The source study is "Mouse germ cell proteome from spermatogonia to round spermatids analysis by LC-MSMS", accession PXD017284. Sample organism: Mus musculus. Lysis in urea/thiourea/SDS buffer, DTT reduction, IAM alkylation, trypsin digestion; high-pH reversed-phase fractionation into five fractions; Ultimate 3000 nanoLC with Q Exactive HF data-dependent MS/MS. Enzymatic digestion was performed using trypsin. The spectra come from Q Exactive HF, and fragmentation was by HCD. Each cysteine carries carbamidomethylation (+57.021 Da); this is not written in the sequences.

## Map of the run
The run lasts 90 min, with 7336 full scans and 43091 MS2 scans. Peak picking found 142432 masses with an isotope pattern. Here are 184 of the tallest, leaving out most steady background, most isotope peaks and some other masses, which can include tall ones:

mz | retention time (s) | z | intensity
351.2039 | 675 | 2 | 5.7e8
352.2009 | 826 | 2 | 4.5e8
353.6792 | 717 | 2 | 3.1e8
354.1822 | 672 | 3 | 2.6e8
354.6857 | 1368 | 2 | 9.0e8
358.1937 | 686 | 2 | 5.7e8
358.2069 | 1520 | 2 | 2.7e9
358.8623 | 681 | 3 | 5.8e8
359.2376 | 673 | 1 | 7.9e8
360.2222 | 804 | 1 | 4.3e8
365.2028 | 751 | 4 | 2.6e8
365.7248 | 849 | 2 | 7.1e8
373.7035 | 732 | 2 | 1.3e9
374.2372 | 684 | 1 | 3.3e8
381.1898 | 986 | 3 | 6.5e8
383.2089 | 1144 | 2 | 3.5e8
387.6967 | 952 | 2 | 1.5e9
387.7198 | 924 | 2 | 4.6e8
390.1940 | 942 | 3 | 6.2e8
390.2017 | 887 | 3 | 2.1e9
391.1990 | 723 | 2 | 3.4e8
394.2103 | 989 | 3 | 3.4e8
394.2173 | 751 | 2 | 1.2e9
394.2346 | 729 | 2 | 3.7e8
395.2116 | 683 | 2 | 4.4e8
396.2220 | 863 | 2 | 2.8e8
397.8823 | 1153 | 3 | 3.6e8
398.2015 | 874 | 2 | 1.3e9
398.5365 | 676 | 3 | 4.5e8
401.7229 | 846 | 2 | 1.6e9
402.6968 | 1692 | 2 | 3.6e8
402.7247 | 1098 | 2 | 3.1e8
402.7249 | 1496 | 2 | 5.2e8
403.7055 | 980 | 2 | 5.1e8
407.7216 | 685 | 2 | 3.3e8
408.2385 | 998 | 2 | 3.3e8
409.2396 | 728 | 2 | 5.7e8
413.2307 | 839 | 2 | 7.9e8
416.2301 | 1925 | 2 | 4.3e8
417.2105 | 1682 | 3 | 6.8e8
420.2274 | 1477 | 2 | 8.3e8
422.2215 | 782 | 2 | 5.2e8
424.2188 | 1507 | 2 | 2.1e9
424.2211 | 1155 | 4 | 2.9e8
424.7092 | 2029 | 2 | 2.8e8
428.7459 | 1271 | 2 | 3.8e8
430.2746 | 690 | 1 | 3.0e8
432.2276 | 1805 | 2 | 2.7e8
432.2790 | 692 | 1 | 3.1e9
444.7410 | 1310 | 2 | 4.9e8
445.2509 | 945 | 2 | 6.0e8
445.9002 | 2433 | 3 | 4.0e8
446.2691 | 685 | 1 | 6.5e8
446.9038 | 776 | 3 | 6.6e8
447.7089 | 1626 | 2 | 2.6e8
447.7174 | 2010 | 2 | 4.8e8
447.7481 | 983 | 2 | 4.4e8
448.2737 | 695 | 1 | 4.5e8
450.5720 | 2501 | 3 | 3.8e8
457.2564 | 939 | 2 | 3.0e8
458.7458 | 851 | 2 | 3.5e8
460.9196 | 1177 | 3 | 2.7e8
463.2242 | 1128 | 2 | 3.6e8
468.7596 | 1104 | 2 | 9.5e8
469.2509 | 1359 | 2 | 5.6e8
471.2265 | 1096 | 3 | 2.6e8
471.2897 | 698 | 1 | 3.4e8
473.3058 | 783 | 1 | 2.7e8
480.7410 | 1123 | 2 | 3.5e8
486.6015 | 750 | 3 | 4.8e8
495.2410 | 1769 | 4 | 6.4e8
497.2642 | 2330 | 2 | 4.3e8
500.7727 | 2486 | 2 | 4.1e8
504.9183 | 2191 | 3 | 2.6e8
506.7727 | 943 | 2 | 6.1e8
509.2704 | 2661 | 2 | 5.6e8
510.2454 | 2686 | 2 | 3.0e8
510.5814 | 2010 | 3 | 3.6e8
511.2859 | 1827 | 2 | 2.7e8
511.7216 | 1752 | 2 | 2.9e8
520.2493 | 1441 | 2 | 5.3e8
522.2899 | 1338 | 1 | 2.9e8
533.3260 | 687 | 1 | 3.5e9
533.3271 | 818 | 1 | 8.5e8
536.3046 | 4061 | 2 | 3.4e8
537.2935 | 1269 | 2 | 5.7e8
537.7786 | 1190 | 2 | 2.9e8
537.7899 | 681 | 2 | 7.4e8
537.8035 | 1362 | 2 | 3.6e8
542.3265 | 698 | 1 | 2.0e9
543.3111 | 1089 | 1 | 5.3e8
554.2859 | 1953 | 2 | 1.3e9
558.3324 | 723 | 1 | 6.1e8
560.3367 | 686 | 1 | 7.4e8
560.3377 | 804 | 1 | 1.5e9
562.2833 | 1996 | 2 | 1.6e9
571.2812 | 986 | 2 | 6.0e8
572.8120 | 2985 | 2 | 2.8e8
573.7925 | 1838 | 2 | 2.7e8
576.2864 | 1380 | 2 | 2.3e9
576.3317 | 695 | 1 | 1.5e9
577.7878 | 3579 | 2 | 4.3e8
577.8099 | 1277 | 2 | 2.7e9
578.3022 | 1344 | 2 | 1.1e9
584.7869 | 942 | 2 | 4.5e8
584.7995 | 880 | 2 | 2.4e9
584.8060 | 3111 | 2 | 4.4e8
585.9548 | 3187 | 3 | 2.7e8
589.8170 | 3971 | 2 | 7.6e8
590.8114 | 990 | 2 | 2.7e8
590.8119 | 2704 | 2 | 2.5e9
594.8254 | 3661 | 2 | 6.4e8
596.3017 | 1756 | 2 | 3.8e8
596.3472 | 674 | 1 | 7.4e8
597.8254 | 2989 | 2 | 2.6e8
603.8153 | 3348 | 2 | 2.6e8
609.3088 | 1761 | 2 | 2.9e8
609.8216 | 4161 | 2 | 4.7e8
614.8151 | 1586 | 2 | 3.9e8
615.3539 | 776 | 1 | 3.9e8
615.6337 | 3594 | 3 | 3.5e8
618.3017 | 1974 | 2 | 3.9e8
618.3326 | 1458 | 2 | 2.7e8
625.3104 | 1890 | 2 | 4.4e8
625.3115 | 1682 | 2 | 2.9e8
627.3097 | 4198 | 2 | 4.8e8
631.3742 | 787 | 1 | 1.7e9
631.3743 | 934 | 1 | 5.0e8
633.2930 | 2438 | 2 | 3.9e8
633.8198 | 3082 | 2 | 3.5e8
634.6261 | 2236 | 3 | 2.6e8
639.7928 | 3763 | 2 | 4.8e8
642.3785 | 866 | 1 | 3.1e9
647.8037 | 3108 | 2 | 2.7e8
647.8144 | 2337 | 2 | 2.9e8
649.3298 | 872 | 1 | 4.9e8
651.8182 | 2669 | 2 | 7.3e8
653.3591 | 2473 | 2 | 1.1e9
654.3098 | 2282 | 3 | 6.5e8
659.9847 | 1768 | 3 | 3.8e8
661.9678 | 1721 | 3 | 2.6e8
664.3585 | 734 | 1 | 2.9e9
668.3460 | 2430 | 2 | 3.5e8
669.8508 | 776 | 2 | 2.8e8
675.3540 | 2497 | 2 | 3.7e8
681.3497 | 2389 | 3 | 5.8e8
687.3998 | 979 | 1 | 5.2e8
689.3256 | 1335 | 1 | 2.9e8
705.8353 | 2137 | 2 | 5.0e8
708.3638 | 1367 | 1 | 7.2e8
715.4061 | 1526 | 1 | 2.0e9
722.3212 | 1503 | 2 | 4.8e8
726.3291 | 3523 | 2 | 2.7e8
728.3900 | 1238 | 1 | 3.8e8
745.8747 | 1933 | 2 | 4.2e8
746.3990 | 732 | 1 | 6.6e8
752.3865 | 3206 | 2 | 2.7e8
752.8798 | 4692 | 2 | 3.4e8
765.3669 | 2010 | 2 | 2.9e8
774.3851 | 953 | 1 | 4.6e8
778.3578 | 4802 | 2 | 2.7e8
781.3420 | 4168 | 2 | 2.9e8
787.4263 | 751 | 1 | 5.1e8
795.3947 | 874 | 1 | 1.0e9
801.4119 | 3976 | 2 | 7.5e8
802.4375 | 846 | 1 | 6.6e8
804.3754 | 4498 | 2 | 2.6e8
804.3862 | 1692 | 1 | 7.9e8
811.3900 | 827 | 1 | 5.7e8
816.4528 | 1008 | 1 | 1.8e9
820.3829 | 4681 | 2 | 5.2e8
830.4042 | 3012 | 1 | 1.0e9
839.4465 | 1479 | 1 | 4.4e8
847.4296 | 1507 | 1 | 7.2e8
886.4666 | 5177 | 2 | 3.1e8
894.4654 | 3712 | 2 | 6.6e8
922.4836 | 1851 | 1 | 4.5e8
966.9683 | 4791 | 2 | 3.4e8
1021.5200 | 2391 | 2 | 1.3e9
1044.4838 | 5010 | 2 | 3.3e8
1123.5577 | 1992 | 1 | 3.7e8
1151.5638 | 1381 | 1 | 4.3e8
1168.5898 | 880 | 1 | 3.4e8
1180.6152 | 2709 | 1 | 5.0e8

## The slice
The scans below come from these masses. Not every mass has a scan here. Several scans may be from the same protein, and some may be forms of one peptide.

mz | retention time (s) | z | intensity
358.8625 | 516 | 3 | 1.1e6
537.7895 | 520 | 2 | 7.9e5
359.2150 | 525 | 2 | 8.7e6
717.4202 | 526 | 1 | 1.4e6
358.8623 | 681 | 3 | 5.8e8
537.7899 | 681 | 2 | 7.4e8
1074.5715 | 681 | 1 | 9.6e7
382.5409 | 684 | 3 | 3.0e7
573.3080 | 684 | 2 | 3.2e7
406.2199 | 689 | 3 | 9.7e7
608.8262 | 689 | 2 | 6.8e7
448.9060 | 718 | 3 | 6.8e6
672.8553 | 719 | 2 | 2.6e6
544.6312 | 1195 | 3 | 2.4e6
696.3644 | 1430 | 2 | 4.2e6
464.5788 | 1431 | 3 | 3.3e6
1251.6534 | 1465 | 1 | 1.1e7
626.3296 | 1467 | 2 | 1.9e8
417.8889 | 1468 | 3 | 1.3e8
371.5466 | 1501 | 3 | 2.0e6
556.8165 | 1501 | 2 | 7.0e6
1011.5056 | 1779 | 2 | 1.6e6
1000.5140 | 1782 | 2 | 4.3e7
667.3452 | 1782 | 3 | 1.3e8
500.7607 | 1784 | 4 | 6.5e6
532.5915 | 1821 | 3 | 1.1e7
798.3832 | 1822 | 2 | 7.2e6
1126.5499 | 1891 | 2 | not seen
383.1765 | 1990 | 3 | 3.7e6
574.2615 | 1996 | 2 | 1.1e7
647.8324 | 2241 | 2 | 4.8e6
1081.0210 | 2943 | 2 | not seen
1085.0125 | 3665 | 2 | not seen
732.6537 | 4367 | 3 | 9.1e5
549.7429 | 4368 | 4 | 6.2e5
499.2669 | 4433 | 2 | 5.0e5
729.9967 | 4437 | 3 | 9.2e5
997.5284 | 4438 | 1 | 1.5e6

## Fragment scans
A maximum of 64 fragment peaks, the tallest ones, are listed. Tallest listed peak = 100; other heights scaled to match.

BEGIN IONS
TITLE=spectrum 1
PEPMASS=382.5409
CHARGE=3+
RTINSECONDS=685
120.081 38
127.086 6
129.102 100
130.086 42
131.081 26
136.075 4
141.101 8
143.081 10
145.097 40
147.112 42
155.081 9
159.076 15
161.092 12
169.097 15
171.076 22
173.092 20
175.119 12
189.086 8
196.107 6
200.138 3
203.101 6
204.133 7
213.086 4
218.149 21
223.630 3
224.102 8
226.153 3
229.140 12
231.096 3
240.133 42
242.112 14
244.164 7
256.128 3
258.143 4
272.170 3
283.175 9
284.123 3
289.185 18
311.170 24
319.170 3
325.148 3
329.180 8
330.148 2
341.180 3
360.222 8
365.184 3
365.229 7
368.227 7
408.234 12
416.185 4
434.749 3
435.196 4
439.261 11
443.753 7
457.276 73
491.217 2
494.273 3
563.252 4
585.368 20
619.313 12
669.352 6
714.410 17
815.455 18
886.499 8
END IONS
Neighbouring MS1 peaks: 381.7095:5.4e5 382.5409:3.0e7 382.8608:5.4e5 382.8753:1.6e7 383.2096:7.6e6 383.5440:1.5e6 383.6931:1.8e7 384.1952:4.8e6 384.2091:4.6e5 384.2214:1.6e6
Shortlist: {"ASTATEKPAAAK": "confident"}
Fragment assignments:
* 129.10 = y1-18
* 457.28 = y5
* 147.11 = y1
* 240.13 = int(PAA)
* 130.09 = y1-17
* 145.10 = y3(2+)
* 131.08 = a2
* 311.17 = int(PAAA)
* 171.08 = int(ST-18)
* 218.15 = y2
* 173.09 = int(TA)
* 585.37 = y6
* 289.19 = y3
* 815.46 = y8
* 714.41 = y7
* 159.08 = b2
* 169.10 = int(PA)
* 242.11 = b3-18
* 408.23 = y8(2+)
* 229.14 = y5(2+)
* 161.09 = int(ST-28)
* 143.08 = int(AA)
* 155.08 = int(TA-18)
* 886.50 = y9
* 360.22 = y4
* 141.10 = int(PA-28)
* 189.09 = int(ST)
* 443.75 = y9(2+)
* 368.23 = int(KPAA)
* 203.10 = int(TE-28)
* 213.09 = int(TE-18)
* 258.14 = int(EK)
* 494.27 = y10(2+)
* 200.14 = y2-18
* 434.75 = y9-18(2+)
* 226.15 = int(KP)
* 231.10 = int(TE)

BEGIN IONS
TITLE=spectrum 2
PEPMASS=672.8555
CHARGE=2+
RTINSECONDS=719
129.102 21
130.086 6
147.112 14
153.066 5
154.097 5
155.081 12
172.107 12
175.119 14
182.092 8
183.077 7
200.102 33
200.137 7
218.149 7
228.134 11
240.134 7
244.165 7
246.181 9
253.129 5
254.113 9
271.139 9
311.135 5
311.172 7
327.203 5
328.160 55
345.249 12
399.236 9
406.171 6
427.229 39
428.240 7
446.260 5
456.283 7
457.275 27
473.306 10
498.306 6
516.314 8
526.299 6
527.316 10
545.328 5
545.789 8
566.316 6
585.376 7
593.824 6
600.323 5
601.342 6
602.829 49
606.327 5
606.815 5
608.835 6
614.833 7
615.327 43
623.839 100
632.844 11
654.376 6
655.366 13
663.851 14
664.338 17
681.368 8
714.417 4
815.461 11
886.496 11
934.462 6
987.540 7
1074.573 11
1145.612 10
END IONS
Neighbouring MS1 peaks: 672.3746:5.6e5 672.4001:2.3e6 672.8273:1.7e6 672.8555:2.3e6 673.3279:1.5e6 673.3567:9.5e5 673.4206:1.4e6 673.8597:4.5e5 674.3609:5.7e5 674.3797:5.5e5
Compared with scan 1, the neutral mass is about 199.10 Da heavier. Shared peaks include that scan's y1, y2, y5, y7, y8 and y9.
Shortlist: {"QAASTATEKPAAAK": "confident"}
Fragment assignments:
* 200.10 = b2
* 457.28 = y5
* 129.10 = y1-18
* 664.34 = p-17(2+)
* 663.85 = p-18(2+)
* 147.11 = y1
* 172.11 = a2
* 815.46 = y8
* 886.50 = y9
* 1074.57 = y11
* 1145.61 = y12
* 271.14 = b3
* 254.11 = b3-17
* 182.09 = b2-18
* 311.17 = int(PAAA)
* 240.13 = int(PAA)
* 183.08 = b2-17
* 200.14 = y2-18
* 987.54 = y10
* 218.15 = y2
* 130.09 = y1-17
* 253.13 = b3-18
* 714.42 = y7

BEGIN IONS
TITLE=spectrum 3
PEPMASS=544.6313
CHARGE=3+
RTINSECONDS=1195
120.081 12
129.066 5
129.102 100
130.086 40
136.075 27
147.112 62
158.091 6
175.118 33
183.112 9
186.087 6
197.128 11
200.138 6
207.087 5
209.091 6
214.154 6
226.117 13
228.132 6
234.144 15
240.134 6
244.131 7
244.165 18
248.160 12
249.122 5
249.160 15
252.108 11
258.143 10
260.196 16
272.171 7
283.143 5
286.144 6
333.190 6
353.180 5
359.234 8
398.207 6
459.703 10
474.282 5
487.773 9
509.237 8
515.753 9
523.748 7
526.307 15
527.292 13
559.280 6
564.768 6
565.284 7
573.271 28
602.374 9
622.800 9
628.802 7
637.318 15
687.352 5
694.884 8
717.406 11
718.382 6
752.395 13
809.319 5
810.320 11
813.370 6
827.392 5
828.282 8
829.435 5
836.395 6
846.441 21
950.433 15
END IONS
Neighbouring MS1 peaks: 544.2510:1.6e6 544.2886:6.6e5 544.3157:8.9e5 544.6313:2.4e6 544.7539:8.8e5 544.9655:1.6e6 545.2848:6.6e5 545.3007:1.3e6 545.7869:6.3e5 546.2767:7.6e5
Shortlist: {"KN[Deamidated]GERPPHEVQVIK": "confident"}
Fragment assignments:
* 129.10 = y1-18
* 147.11 = y1
* 130.09 = y1-17
* 244.17 = y4(2+)
* 260.20 = y2
* 637.32 = b11(2+)
* 752.40 = y13(2+)
* 226.12 = b2-18
* 694.88 = y12(2+)
* 523.75 = b9(2+)
* 244.13 = b2
* 628.80 = b11-17(2+)
* 564.77 = b10-17(2+)
* 283.14 = b3-18
* 207.09 = b4-17(2+)

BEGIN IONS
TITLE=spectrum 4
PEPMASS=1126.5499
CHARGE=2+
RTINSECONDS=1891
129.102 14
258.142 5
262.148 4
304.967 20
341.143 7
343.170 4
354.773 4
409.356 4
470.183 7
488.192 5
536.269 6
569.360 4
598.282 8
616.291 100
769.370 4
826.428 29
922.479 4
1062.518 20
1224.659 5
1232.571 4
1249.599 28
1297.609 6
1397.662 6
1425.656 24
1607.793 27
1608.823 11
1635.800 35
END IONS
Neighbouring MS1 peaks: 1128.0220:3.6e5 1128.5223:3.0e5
Shortlist: {"GREPLSEASNQQQPLPGGEEK selected as M+1": "fairly confident"}
Fragment assignments:
* 616.29 = y6
* 1635.80 = b15
* 826.43 = y8
* 1425.66 = b13
* 129.10 = y1-18
* 598.28 = y6-18
* 341.14 = int(PGGE)
* 470.18 = int(PGGEE)
* 1297.61 = b12
* 1397.66 = a13
* 258.14 = y2-18
* 769.37 = b7
* 343.17 = b3

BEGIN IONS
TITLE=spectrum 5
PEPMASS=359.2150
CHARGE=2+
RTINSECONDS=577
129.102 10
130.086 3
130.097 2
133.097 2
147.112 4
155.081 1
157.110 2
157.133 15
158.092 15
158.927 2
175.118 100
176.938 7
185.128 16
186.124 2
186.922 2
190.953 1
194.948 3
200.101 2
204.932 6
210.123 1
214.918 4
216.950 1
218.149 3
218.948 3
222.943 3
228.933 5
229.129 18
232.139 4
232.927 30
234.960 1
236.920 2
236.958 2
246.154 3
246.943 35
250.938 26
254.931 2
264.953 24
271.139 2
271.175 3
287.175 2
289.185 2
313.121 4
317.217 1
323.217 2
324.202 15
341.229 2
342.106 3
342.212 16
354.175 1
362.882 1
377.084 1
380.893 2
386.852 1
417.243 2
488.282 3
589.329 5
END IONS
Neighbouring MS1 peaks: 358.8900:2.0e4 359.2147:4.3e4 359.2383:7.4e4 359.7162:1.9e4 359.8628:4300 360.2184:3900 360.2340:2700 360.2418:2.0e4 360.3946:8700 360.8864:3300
Shortlist: {"KTAGAAAK": "fairly confident"}
Fragment assignments:
* 342.21 = y4-18
* 129.10 = y1-18
* 589.33 = y7
* 147.11 = y1
* 488.28 = y6
* 130.09 = y1-17
* 218.15 = y2
* 271.18 = y3-18
* 417.24 = y5
* 289.19 = y3

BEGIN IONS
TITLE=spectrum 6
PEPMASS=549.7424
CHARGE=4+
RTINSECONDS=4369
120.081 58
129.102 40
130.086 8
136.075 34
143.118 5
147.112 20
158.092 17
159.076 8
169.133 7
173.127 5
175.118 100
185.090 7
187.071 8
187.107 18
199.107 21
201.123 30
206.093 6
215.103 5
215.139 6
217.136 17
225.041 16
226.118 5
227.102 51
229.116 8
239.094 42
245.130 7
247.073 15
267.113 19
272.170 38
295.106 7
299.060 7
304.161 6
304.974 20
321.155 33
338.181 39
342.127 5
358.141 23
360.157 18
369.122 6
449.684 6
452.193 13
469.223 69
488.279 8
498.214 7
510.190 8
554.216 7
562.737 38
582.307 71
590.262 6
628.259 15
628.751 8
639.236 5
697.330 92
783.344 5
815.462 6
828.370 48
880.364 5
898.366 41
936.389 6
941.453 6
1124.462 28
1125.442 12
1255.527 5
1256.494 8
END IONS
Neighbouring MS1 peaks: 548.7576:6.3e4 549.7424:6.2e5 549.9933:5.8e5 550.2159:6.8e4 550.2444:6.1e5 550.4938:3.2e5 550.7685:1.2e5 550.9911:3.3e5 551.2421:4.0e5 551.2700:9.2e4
Shortlist: {"MKEHQEDPEMLMDLMYR": "confident"}
Fragment assignments:
* 175.12 = y1
* 697.33 = y5
* 582.31 = y4
* 469.22 = y3
* 227.10 = int(PE)
* 828.37 = y6
* 898.37 = b7
* 338.18 = y2
* 562.74 = b9(2+)
* 136.08 = Imm-Y
* 321.16 = y2-17
* 201.12 = int(DL-28)
* 1124.46 = b9
* 358.14 = int(PEM)
* 199.11 = int(PE-28)
* 360.16 = int(LMD)
* 158.09 = y1-17
* 217.14 = int(ML-28)
* 247.07 = int(MD)
* 628.26 = b10(2+)
* 452.19 = y3-17
* 229.12 = int(DL)
* 510.19 = int(HQED)
* 245.13 = int(ML)
* 498.21 = b8(2+)
* 554.22 = b9-17(2+)
* 449.68 = b7(2+)
* 941.45 = y7
* 783.34 = b6
* 880.36 = b7-18
* 342.13 = int(EDP)

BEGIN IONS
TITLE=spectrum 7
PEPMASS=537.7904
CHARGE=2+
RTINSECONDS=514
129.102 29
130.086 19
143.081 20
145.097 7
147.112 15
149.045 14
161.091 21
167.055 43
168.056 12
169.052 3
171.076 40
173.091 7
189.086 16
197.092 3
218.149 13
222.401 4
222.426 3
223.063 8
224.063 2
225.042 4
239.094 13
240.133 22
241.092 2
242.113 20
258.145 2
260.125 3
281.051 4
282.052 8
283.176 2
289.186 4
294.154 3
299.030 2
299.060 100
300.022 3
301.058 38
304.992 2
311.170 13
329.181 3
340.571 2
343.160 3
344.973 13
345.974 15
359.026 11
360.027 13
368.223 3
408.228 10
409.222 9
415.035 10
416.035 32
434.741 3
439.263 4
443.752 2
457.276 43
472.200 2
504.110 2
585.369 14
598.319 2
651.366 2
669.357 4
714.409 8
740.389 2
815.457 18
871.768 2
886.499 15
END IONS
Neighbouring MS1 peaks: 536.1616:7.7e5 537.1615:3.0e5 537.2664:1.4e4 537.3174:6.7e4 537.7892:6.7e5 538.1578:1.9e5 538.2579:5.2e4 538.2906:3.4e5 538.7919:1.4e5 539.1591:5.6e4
Against scan 1, this peptide measures about 71.03 Da lighter. Shared peaks include that scan's y3, y5, y6, y7, y8, y8(2+), y9 and y9(2+).
Shortlist: {"STATEKPAAAK": "confident"}
Fragment assignments:
* 457.28 = y5
* 171.08 = b2-18
* 129.10 = y1-18
* 240.13 = int(PAA)
* 161.09 = a2
* 242.11 = b3-18
* 130.09 = y1-17
* 815.46 = y8
* 189.09 = b2
* 886.50 = y9
* 147.11 = y1
* 585.37 = y6
* 311.17 = int(PAAA)
* 218.15 = y2
* 408.23 = y8(2+)
* 714.41 = y7
* 289.19 = y3
* 343.16 = b4-18
* 260.13 = b3
* 434.74 = y9-18(2+)
* 472.20 = b5-18
* 443.75 = y9(2+)

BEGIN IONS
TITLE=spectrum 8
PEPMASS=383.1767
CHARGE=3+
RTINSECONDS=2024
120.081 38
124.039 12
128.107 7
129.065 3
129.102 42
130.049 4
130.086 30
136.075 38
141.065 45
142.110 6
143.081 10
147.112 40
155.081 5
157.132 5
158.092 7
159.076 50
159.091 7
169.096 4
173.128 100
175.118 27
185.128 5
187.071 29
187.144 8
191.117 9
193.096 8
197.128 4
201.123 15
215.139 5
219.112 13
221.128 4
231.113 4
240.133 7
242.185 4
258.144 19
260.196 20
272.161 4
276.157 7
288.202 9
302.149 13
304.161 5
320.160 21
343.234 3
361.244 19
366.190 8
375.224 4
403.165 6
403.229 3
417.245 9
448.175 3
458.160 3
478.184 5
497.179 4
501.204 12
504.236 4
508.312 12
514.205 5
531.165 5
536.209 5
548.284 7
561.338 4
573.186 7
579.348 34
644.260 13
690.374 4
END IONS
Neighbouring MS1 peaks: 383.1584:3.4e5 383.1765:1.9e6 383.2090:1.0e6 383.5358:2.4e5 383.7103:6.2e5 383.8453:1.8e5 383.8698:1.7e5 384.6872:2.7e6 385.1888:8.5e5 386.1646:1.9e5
Shortlist: {"SLAAAGYDVEK plus an aluminium ion in place of three protons (+23.958 Da), site not determined": "fairly confident"}
Fragment assignments:
* 173.13 = a2
* 129.10 = y1-18
* 147.11 = y1
* 136.08 = Imm-Y
* 130.09 = y1-17
* 258.14 = y2-18
* 201.12 = b2
* 276.16 = y2
* 403.17 = y7(2+)
* 514.21 = y4
* 531.17 = int(YD[Cation:Al]VE)
* 497.18 = y4-17
* 272.16 = b3
* 375.22 = y3

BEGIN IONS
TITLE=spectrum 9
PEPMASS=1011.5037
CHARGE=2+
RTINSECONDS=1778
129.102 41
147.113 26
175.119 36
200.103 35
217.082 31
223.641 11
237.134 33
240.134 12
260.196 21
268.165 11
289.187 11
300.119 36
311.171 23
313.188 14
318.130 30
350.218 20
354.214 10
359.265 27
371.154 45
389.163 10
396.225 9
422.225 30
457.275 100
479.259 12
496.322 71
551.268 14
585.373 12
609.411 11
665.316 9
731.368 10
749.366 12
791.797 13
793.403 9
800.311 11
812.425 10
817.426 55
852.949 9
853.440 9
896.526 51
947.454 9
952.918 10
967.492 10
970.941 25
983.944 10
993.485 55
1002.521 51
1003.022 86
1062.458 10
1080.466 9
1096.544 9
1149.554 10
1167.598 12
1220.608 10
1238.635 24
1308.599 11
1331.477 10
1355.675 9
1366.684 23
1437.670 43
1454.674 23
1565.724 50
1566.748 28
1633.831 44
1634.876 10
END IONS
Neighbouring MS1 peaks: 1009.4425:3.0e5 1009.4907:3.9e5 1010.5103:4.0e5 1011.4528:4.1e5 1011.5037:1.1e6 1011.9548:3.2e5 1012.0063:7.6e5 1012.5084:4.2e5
Against scan 1, the neutral mass is about 876.39 Da heavier. Recurring here: that scan's y1, y3, y5 and y6.
Shortlist: {"SETAPVAQAASTATEKPAAAK and a sodium ion in place of a proton (+21.982 Da), position not fixed by the fragments": "fairly confident"}
Fragment assignments:
* 457.28 = y5
* 1003.02 = p-18(2+)+i
* 817.43 = y17(2+)
* 1002.52 = p-18(2+)
* 1565.72 = b16
* 371.15 = b4-18
* 1633.83 = y17
* 1437.67 = b15
* 129.10 = y1-18
* 300.12 = b3-18
* 200.10 = int(AQ)
* 217.08 = b2
* 318.13 = b3
* 147.11 = y1
* 1238.64 = y13
* 1366.68 = y14
* 311.17 = int(PAAA)
* 240.13 = int(PAA)
* 585.37 = y6
* 1167.60 = y12
* 268.17 = int(APV)
* 289.19 = y3
* 1220.61 = y13-18
* 389.16 = b4
* 396.23 = int(PVAQ)
* 1096.54 = y11
* 852.95 = y18(2+)

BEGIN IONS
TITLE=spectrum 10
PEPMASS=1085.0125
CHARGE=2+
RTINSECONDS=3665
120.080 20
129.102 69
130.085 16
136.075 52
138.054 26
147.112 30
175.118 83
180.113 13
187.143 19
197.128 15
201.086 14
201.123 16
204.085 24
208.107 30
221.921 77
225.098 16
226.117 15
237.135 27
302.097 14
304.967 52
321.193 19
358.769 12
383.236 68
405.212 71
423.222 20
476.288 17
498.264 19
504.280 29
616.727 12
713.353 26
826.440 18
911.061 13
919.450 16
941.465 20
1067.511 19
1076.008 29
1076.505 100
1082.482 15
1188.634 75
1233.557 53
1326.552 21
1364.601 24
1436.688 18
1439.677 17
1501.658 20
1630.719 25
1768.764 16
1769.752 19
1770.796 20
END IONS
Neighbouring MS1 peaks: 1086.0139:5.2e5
Shortlist: {"QPLTVEHMYEDISQDHVK": "confident"}
Fragment assignments:
* 1076.51 = p-17(2+)
* 129.10 = y1-18
* 383.24 = y3
* 1233.56 = y10
* 136.08 = Imm-Y
* 147.11 = y1
* 208.11 = b2-18
* 1076.01 = p-18(2+)
* 237.14 = int(HV)
* 713.35 = y6
* 1630.72 = y13
* 1364.60 = y11
* 1326.55 = b11-17
* 1501.66 = y12
* 423.22 = b4-17
* 941.47 = y8
* 321.19 = b3-18
* 498.26 = y4
* 1769.75 = b15-17
* 826.44 = y7
* 919.45 = b8-17
* 201.12 = int(TV)
* 130.09 = y1-17
* 1768.76 = b15-18
* 226.12 = b2
* 1082.48 = b9-17

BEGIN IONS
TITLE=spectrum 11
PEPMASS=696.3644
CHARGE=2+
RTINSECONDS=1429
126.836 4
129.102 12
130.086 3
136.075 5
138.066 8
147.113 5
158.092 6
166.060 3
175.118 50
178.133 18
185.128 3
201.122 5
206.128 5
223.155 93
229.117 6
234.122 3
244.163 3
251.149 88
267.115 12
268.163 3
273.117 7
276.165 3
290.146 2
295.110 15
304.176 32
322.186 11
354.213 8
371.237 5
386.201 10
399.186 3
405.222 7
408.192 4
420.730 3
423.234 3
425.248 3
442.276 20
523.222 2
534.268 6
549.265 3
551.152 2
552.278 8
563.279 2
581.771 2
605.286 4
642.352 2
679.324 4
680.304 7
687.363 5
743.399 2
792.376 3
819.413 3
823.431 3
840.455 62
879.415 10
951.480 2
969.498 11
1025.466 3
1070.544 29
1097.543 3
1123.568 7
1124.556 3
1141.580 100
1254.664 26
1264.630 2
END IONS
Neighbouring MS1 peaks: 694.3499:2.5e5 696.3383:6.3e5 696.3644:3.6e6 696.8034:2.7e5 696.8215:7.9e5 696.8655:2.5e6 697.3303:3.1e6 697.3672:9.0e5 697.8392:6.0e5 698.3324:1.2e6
Shortlist: {"HLATEPTAEAPVR": "confident"}
Fragment assignments:
* 1141.58 = y11
* 223.16 = a2
* 251.15 = b2
* 840.46 = y8
* 175.12 = y1
* 304.18 = b3-18
* 1070.54 = y10
* 1254.66 = y12
* 442.28 = y4
* 322.19 = b3
* 969.50 = y9
* 552.28 = b5
* 354.21 = y3-17
* 405.22 = b4-18
* 1123.57 = y11-18
* 158.09 = y1-17
* 534.27 = b5-18
* 687.36 = p-18(2+)
* 371.24 = y3
* 425.25 = y4-17
* 185.13 = int(LA)
* 1124.56 = y11-17
* 823.43 = y8-17
* 423.23 = b4
* 268.16 = int(APV)
* 420.73 = y8(2+)
* 399.19 = int(ATEP)
* 642.35 = y6
* 951.48 = y9-18
* 743.40 = y7

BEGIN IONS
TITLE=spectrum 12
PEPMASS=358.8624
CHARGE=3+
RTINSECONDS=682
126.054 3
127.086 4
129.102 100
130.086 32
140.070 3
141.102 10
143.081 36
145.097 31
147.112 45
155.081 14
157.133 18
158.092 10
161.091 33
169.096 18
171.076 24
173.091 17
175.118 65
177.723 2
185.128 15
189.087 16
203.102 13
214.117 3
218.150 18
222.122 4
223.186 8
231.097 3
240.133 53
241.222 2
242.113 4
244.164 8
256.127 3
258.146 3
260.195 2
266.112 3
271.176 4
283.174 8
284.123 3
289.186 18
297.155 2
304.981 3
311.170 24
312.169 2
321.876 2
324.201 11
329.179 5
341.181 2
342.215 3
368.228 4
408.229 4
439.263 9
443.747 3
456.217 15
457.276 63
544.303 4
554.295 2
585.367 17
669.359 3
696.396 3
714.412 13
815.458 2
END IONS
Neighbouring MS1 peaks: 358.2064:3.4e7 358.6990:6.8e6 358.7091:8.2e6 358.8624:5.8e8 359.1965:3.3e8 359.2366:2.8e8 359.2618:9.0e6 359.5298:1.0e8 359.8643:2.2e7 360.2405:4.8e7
Same neutral mass as scan 7, at another charge, but 3 min later. Shared peaks include scan 7's y2, y3, y5, y6, y7, y8, y8(2+) and y9(2+).
Shortlist: {"STATEKPAAAK": "confident"}
Fragment assignments:
* 129.10 = y1-18
* 457.28 = y5
* 240.13 = int(PAA)
* 147.11 = y1
* 161.09 = a2
* 130.09 = y1-17
* 145.10 = y3(2+)
* 171.08 = b2-18
* 311.17 = int(PAAA)
* 218.15 = y2
* 289.19 = y3
* 585.37 = y6
* 189.09 = b2
* 714.41 = y7
* 271.18 = y3-18
* 368.23 = int(KPAA)
* 242.11 = b3-18
* 408.23 = y8(2+)
* 696.40 = y7-18
* 443.75 = y9(2+)
* 342.22 = y4-18
* 214.12 = int(AAA)
* 815.46 = y8

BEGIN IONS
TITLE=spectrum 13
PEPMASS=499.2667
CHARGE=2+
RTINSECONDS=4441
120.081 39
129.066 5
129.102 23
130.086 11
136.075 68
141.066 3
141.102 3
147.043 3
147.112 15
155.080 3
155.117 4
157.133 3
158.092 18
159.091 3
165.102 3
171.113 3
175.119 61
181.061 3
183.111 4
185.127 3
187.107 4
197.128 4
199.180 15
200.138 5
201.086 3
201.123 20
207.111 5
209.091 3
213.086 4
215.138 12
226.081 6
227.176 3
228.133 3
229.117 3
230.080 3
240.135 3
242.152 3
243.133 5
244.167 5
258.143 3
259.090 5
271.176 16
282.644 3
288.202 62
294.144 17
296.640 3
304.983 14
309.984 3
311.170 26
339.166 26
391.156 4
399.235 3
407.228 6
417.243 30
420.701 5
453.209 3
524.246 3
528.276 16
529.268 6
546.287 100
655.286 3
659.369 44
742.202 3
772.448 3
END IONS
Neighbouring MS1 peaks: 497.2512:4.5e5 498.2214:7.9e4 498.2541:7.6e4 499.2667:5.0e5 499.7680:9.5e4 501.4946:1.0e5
Shortlist: {"[Gln->pyro-Glu]-QNLIEELR": "confident"}
Fragment assignments:
* 546.29 = y4
* 288.20 = y2
* 175.12 = y1
* 659.37 = y5
* 417.24 = y3
* 311.17 = a3
* 339.17 = b3
* 158.09 = y1-17
* 528.28 = y4-18
* 271.18 = y2-17
* 199.18 = int(LI-28)
* 215.14 = int(IE-28)
* 226.08 = b2
* 259.09 = int(EE)
* 243.13 = int(IE)
* 200.14 = int(NL-28)
* 227.18 = int(LI)
* 228.13 = int(NL)
* 772.45 = y6
* 399.24 = y3-18

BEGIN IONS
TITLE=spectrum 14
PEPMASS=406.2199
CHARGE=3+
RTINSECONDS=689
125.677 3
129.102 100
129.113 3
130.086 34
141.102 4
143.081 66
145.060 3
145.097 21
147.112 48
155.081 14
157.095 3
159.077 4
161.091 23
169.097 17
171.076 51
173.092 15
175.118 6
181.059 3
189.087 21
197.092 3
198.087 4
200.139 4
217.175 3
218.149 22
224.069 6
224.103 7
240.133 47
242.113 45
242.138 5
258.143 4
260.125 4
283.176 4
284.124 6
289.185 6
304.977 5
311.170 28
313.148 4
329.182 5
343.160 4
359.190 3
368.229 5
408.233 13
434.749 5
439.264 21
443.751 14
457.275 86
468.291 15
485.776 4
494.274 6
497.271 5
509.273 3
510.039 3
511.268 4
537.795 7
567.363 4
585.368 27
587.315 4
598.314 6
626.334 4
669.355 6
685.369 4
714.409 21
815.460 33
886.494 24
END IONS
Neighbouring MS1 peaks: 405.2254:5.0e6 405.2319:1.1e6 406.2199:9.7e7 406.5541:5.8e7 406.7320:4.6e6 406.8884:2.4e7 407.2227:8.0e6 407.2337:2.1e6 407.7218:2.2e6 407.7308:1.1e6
Compared with scan 1, this peptide measures about 71.04 Da heavier. The peaks in common include that scan's y5, y6, y7, y8, y8(2+), y9, y9(2+) and y10(2+).
Shortlist: {"AASTATEKPAAAK": "confident"}
Fragment assignments:
* 129.10 = y1-18
* 457.28 = y5
* 143.08 = b2
* 171.08 = int(ST-18)
* 147.11 = y1
* 240.13 = int(PAA)
* 242.11 = int(AST-18)
* 130.09 = y1-17
* 815.46 = y8
* 311.17 = int(PAAA)
* 585.37 = y6
* 886.49 = y9
* 161.09 = int(ST-28)
* 218.15 = y2
* 145.10 = y3(2+)
* 189.09 = int(ST)
* 714.41 = y7
* 169.10 = int(PA)
* 173.09 = int(TA)
* 443.75 = y9(2+)
* 155.08 = int(TA-18)
* 408.23 = y8(2+)
* 537.80 = y11(2+)
* 289.19 = y3
* 494.27 = y10(2+)
* 368.23 = int(KPAA)
* 434.75 = y9-18(2+)
* 313.15 = b4-18
* 159.08 = int(AS)
* 260.13 = int(AST)
* 258.14 = int(EK)
* 200.14 = y2-18
* 141.10 = int(PA-28)
* 359.19 = int(TEK)

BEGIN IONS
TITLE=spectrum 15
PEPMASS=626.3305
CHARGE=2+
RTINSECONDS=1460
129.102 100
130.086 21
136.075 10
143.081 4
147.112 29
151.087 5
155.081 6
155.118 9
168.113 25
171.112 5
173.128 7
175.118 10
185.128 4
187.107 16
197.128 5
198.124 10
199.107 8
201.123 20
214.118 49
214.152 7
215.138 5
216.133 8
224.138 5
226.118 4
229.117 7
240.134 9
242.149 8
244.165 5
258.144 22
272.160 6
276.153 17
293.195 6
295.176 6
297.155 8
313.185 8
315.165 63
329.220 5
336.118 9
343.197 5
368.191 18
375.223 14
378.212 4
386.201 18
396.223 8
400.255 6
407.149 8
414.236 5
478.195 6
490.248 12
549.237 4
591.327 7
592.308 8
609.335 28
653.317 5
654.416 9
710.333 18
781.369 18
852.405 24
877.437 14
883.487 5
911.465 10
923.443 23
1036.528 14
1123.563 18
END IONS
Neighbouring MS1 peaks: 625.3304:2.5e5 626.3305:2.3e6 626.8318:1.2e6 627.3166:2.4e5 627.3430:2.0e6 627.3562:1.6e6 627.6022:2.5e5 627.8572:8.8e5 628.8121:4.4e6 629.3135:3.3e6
Relative to scan 8, this peptide measures about 104.14 Da heavier. Recurring here: scan 8's y1, y2 and y3.
Shortlist: {"KSLAAAGYDVEK": "confident"}
Fragment assignments:
* 129.10 = y1-18
* 214.12 = int(AAA)
* 147.11 = y1
* 852.41 = y8
* 923.44 = y9
* 258.14 = y2-18
* 130.09 = y1-17
* 781.37 = y7
* 1123.56 = y11
* 710.33 = y6
* 276.15 = y2
* 375.22 = y3
* 877.44 = b9
* 1036.53 = y10
* 490.25 = y4
* 136.08 = Imm-Y
* 198.12 = b2-18
* 336.12 = int(GYD)
* 216.13 = b2
* 199.11 = b2-17
* 400.26 = b4
* 272.16 = int(SLA)
* 343.20 = int(SLAA)
* 653.32 = y5
* 329.22 = b3

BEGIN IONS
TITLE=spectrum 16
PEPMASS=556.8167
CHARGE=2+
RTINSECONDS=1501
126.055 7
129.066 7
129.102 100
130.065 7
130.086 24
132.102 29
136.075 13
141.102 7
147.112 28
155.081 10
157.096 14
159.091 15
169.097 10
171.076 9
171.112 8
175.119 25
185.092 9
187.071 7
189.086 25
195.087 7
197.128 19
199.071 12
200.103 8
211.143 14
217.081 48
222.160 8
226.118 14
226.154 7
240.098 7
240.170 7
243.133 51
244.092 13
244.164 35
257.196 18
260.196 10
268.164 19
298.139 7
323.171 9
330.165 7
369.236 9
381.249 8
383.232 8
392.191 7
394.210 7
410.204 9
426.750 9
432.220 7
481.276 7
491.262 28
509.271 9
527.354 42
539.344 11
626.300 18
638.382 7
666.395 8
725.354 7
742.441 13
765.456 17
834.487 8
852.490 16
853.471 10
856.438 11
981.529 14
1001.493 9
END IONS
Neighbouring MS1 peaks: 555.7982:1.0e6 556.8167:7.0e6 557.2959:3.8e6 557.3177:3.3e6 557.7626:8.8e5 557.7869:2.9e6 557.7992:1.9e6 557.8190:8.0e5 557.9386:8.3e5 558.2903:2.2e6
Shortlist: {"KKPAGPSVSEL": "confident"}
Fragment assignments:
* 243.13 = y2-18
* 132.10 = y1
* 257.20 = b2
* 765.46 = b8
* 852.49 = b9
* 226.12 = int(PAG)
* 981.53 = b10
* 856.44 = y9
* 323.17 = int(PAGP)
* 426.75 = b9(2+)
* 410.20 = int(PAGPS)
* 509.27 = int(PAGPSV)
* 666.40 = b7
* 383.23 = b8(2+)
* 834.49 = b9-18
* 330.17 = y3-18
* 240.17 = b2-17

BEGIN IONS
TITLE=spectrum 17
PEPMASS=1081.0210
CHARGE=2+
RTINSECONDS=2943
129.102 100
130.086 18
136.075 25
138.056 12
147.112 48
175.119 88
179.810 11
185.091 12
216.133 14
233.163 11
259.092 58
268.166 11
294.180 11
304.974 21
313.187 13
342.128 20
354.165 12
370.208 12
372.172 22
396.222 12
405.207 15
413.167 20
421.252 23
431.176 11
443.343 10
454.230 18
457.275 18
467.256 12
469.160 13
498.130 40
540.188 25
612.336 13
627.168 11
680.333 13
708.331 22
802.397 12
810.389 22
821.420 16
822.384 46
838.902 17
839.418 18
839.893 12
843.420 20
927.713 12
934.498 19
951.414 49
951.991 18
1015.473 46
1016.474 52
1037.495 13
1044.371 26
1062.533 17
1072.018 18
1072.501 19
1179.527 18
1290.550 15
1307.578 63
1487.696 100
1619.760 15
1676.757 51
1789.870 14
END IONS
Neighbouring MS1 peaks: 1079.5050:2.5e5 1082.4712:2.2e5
Shortlist: {"EELLGPSKQEVEGASTEAMR": "fairly confident"}
Fragment assignments:
* 175.12 = y1
* 1307.58 = y12
* 259.09 = b2
* 951.41 = y9
* 822.38 = y8
* 372.17 = b3
* 810.39 = y15(2+)
* 1072.50 = p-17(2+)
* 1179.53 = y11
* 951.99 = y18(2+)
* 1072.02 = p-18(2+)
* 838.90 = y16(2+)
* 1619.76 = y15
* 1290.55 = y12-17
* 1789.87 = y17
* 313.19 = int(PSK)
* 467.26 = b4-18
* 370.21 = int(GPSK)
* 354.17 = b3-18
* 268.17 = int(LGP)

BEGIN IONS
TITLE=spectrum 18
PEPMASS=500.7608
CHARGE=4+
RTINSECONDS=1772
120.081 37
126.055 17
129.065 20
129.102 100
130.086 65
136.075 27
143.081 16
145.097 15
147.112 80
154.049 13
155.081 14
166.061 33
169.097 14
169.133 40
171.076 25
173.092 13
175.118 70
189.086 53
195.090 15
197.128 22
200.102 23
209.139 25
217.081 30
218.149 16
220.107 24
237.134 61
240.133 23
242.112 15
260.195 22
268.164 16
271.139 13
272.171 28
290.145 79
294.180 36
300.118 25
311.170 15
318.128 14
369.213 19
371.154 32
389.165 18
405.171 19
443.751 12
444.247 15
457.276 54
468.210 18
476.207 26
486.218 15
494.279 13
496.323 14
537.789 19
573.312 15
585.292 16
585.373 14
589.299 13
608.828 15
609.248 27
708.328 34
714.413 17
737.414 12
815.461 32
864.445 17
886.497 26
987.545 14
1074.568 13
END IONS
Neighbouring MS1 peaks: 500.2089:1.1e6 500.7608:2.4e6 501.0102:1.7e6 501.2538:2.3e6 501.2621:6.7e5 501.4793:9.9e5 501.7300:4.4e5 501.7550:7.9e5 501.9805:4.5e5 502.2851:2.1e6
Compared with scan 9, the neutral mass is about 21.98 Da lighter. The peaks in common include that scan's b2, b3, b4, y1, y5 and y6. Shifted by that mass: that scan's y11 to 1074.57.
Shortlist: {"SETAPVAQAASTATEKPAAAK": "confident"}
Fragment assignments:
* 129.10 = y1-18
* 147.11 = y1
* 130.09 = y1-17
* 457.28 = y5
* 189.09 = a2
* 371.15 = b4-18
* 815.46 = y8
* 217.08 = b2
* 886.50 = y9
* 300.12 = b3-18
* 240.13 = int(PAA)
* 369.21 = int(TAPV)
* 537.79 = y11(2+)
* 389.17 = b4
* 468.21 = b5-18
* 714.41 = y7
* 268.16 = int(APV)
* 218.15 = y2
* 585.29 = b6
* 486.22 = b5
* 145.10 = y3(2+)
* 573.31 = y12(2+)
* 311.17 = int(PAAA)
* 608.83 = y13(2+)
* 585.37 = y6
* 987.55 = y10
* 318.13 = b3
* 1074.57 = y11
* 494.28 = y10(2+)
* 271.14 = int(AQA)
* 443.75 = y9(2+)

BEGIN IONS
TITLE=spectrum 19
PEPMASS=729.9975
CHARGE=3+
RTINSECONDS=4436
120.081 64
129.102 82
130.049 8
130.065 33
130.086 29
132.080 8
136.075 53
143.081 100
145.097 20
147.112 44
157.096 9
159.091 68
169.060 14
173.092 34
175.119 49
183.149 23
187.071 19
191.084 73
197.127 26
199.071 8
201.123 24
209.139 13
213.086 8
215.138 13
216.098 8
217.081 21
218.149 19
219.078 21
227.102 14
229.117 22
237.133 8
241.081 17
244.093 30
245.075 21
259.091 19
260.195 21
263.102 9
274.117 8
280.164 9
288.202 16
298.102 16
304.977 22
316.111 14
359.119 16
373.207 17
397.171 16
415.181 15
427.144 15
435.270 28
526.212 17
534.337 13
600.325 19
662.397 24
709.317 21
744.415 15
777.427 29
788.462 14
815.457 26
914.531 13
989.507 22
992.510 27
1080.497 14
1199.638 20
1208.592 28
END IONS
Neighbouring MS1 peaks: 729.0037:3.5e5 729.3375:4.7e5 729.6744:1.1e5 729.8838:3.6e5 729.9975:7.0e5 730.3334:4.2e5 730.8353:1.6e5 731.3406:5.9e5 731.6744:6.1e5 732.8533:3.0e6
Shortlist: {"EGEEVYSWSESQDQVFLR": "confident"}
Fragment assignments:
* 159.09 = Imm-W
* 120.08 = Imm-F
* 136.08 = Imm-Y
* 175.12 = y1
* 777.43 = y6
* 1208.59 = y10
* 435.27 = y3
* 992.51 = y8
* 662.40 = y5
* 187.07 = b2
* 526.21 = b5-18
* 298.10 = b3-18
* 288.20 = y2
* 427.14 = b4-18
* 415.18 = int(GEEV)
* 316.11 = b3
* 169.06 = b2-18
* 534.34 = y4

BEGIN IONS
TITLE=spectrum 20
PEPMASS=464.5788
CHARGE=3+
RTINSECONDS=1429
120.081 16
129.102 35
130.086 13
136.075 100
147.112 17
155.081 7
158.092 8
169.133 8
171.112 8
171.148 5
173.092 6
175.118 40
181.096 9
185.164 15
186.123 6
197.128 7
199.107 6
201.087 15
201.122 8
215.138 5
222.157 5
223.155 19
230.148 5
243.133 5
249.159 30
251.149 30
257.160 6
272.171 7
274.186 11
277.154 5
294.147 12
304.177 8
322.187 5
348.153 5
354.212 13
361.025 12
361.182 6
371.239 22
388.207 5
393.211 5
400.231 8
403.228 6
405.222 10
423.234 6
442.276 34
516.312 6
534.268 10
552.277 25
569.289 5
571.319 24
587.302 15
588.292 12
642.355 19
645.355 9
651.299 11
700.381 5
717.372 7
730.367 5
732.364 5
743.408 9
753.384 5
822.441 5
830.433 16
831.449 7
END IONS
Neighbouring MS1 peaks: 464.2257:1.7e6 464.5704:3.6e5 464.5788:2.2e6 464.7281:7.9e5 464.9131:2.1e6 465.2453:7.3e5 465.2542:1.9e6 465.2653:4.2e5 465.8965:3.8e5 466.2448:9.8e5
The same neutral mass as scan 11, in a different charge state and at about the same time. Recurring here: that scan's b3, b4, b5, y1, y3, y4, y6 and y7.
Shortlist: {"HLATEPTAEAPVR": "confident"}
Fragment assignments:
* 175.12 = y1
* 442.28 = y4
* 251.15 = b2
* 552.28 = b5
* 571.32 = y5
* 371.24 = y3
* 642.36 = y6
* 223.16 = a2
* 354.21 = y3-17
* 274.19 = y2
* 405.22 = b4-18
* 534.27 = b5-18
* 743.41 = y7
* 158.09 = y1-17
* 304.18 = b3-18
* 423.23 = b4
* 257.16 = y2-17
* 186.12 = y3(2+)
* 277.15 = y5-18(2+)
* 732.36 = b7-18
* 822.44 = y8-18
* 322.19 = b3

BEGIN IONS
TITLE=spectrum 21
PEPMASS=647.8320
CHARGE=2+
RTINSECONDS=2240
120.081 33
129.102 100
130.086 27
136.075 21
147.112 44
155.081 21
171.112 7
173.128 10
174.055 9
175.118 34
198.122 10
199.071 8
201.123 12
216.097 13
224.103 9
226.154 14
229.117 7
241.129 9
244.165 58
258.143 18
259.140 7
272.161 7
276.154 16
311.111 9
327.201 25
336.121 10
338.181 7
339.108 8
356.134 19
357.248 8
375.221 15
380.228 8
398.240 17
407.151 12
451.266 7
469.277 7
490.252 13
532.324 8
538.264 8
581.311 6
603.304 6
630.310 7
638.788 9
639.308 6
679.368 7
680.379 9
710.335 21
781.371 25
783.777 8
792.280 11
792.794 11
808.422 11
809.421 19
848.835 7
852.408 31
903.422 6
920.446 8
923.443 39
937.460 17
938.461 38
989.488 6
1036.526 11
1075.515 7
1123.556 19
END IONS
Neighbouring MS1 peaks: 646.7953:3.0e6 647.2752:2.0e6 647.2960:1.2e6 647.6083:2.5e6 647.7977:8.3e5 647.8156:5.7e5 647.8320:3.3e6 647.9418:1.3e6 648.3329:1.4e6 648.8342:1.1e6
Against scan 15, this peptide measures about 43.00 Da heavier. Shared peaks include that scan's y3, y4, y6, y7, y8, y9, y10 and y11. Shifted by that mass: that scan's b2 to 259.14, b9 to 920.45.
Shortlist: {"[Carbamyl]-KSLAAAGYDVEK": "fairly confident"}
Fragment assignments:
* 129.10 = y1-18
* 147.11 = y1
* 923.44 = y9
* 852.41 = y8
* 130.09 = y1-17
* 327.20 = int(LAAA)
* 781.37 = y7
* 710.34 = y6
* 136.08 = Imm-Y
* 1123.56 = y11
* 258.14 = y2-18
* 276.15 = y2
* 375.22 = y3
* 490.25 = y4
* 1036.53 = y10
* 336.12 = int(GYD)
* 241.13 = b2-18
* 920.45 = b9
* 259.14 = b2
* 272.16 = int(SLA)
* 903.42 = b9-17

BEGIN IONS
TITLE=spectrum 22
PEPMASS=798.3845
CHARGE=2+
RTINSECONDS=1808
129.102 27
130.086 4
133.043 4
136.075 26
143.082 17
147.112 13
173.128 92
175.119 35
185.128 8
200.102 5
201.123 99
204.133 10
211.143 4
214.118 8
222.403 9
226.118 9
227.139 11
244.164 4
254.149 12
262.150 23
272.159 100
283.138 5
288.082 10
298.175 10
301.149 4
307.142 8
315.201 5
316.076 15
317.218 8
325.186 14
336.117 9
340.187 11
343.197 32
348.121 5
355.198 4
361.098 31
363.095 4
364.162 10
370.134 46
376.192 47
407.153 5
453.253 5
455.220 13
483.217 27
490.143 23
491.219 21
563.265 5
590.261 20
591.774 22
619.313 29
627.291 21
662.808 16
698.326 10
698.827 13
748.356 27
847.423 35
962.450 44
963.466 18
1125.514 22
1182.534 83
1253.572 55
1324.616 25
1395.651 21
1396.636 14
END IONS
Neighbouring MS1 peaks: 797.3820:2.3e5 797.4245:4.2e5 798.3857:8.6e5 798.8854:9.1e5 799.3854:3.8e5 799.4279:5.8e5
Compared with scan 8, this peptide measures about 448.25 Da heavier. Recurring here: that scan's b2 and b3. Moved by the same mass, divided by the ion's charge: that scan's y4 to 962.45 (y8 here), y7(2+) to 627.29 (y11(2+) here).
Shortlist: {"SLAAAGYDVEKN[Deamidated]NSR": "fairly confident"}
Fragment assignments:
* 272.16 = b3
* 201.12 = b2
* 173.13 = a2
* 1182.53 = y10
* 1253.57 = y11
* 376.19 = y3
* 962.45 = y8
* 175.12 = y1
* 847.42 = y7
* 343.20 = b4
* 619.31 = y5
* 748.36 = y6
* 136.08 = Imm-Y
* 1324.62 = y12
* 262.15 = y2
* 591.77 = y10(2+)
* 1125.51 = y9
* 627.29 = y11(2+)
* 1395.65 = y13
* 491.22 = y4
* 143.08 = int(AA)
* 662.81 = y12(2+)
* 325.19 = b4-18
* 698.83 = y13(2+)+i
* 254.15 = b3-18
* 698.33 = y13(2+)
* 336.12 = int(GYD)
* 185.13 = int(LA)
* 214.12 = int(AAA)
* 407.15 = int(AGYD)
* 200.10 = int(AAG)
* 563.27 = y9(2+)
* 315.20 = a4
* 244.16 = a3

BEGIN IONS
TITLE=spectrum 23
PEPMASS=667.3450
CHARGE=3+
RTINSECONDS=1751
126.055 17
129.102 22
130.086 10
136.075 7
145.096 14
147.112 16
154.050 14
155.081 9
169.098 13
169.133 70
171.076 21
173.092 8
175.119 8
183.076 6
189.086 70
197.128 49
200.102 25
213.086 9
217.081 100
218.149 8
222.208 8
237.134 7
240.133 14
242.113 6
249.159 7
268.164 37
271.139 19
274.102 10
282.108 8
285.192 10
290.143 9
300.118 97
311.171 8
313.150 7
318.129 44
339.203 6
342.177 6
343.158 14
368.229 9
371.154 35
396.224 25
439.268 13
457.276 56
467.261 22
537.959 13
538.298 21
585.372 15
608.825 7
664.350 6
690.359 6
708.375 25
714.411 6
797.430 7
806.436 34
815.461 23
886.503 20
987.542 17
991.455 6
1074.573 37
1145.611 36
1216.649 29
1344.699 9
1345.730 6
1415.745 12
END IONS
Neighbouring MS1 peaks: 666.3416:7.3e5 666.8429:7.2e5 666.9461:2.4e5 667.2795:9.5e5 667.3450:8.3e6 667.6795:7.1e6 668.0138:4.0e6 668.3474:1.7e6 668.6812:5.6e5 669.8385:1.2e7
The same neutral mass as scan 18, in a different charge state and at about the same time. Shared peaks include scan 18's y5, y6, y7, y8, y9, y10, y11 and y13(2+).
Shortlist: {"SETAPVAQAASTATEKPAAAK": "confident"}
Fragment assignments:
* 217.08 = b2
* 300.12 = b3-18
* 169.13 = int(PV-28)
* 189.09 = a2
* 457.28 = y5
* 197.13 = int(PV)
* 318.13 = b3
* 1074.57 = y11
* 268.16 = int(APV)
* 1145.61 = y12
* 371.15 = b4-18
* 806.44 = y17(2+)
* 1216.65 = y13
* 708.38 = y15(2+)
* 200.10 = int(AQ)
* 396.22 = int(PVAQ)
* 815.46 = y8
* 129.10 = y1-18
* 467.26 = int(PVAQA)
* 538.30 = int(PVAQAA)
* 886.50 = y9
* 271.14 = int(AQA)
* 987.54 = y10
* 147.11 = y1
* 585.37 = y6
* 240.13 = int(PAA)
* 145.10 = y3(2+)
* 169.10 = int(AP)
* 1415.75 = y15
* 130.09 = y1-17
* 368.23 = int(KPAA)
* 1344.70 = y14
* 155.08 = int(TA-18)
* 311.17 = int(PAAA)
* 173.09 = int(TA)
* 218.15 = y2
* 797.43 = y17-18(2+)
* 608.83 = y13(2+)
* 714.41 = y7
* 664.35 = y14-17(2+)
* 342.18 = int(AQAA)
* 339.20 = int(APVA)

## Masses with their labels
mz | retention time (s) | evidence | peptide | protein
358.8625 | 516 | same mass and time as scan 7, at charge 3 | STATEKPAAAK | H1-1
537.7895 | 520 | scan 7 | STATEKPAAAK | H1-1
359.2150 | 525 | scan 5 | KTAGAAAK | H1-1
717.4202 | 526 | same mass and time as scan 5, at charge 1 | KTAGAAAK | H1-1
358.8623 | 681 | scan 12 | STATEKPAAAK | H1-1
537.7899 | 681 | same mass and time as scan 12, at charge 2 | STATEKPAAAK | H1-1
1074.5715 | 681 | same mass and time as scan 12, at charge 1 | STATEKPAAAK | H1-1
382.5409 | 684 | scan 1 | ASTATEKPAAAK | H1-1
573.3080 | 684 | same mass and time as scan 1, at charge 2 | ASTATEKPAAAK | H1-1
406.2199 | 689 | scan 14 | AASTATEKPAAAK | H1-1
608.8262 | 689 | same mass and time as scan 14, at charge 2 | AASTATEKPAAAK | H1-1
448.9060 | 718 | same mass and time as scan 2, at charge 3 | QAASTATEKPAAAK | H1-1
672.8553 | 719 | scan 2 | QAASTATEKPAAAK | H1-1
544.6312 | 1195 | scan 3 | KN[Deamidated]GERPPHEVQVIK | Aqr
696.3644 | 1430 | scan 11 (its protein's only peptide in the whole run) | HLATEPTAEAPVR | Sap25 (rests on one peptide)
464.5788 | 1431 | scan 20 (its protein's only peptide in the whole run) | HLATEPTAEAPVR | Sap25 (rests on one peptide)
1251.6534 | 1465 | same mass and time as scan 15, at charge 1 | KSLAAAGYDVEK | H1-1
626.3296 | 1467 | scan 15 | KSLAAAGYDVEK | H1-1
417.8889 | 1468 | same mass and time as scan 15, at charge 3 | KSLAAAGYDVEK | H1-1
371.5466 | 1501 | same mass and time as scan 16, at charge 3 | KKPAGPSVSEL | H1-1
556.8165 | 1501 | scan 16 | KKPAGPSVSEL | H1-1
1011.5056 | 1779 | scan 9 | SETAPVAQAASTATEKPAAAK, carrying a sodium ion in place of a proton (+21.982 Da) at an undetermined site | H1-1
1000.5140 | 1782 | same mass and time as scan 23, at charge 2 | SETAPVAQAASTATEKPAAAK | H1-1
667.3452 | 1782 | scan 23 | SETAPVAQAASTATEKPAAAK | H1-1
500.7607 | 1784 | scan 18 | SETAPVAQAASTATEKPAAAK | H1-1
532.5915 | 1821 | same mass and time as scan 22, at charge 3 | SLAAAGYDVEKN[Deamidated]NSR | H1-1
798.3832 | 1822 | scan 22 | SLAAAGYDVEKN[Deamidated]NSR | H1-1
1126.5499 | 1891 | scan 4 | GREPLSEASNQQQPLPGGEEK selected as M+1 | Anln
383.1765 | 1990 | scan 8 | SLAAAGYDVEK + an aluminium ion in place of three protons (+23.958 Da) (site open) | H1-1
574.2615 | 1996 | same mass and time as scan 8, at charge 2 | SLAAAGYDVEK and an aluminium ion in place of three protons (+23.958 Da), position not fixed by the fragments | H1-1
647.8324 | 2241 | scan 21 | [Carbamyl]-KSLAAAGYDVEK | H1-1
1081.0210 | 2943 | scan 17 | EELLGPSKQEVEGASTEAMR | Ints1
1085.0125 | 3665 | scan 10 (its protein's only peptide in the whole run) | QPLTVEHMYEDISQDHVK | Atg3 (rests on one peptide)
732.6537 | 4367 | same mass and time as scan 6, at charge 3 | MKEHQEDPEMLMDLMYR | Dock6
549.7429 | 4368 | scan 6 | MKEHQEDPEMLMDLMYR | Dock6
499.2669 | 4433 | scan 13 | [Gln->pyro-Glu]-QNLIEELR | Mrto4
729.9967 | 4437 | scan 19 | EGEEVYSWSESQDQVFLR | Ints1
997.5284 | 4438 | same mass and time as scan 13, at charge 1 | [Gln->pyro-Glu]-QNLIEELR | Mrto4

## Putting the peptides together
- Scans 1, 2, 5, 7, 8, 9, 12, 14, 15, 16, 18, 21, 22 and 23: 10 peptides of Histone H1.1 (H1-1, P43275). These scans cover residues 2-22, 35-45, 66-81 and 137-144 of its 213 residues.
- Scans 17 and 19: 2 peptides of Integrator complex subunit 1 (Ints1, Q6P4S8). These scans cover residues 1138-1155 and 1594-1613 of its 2195 residues.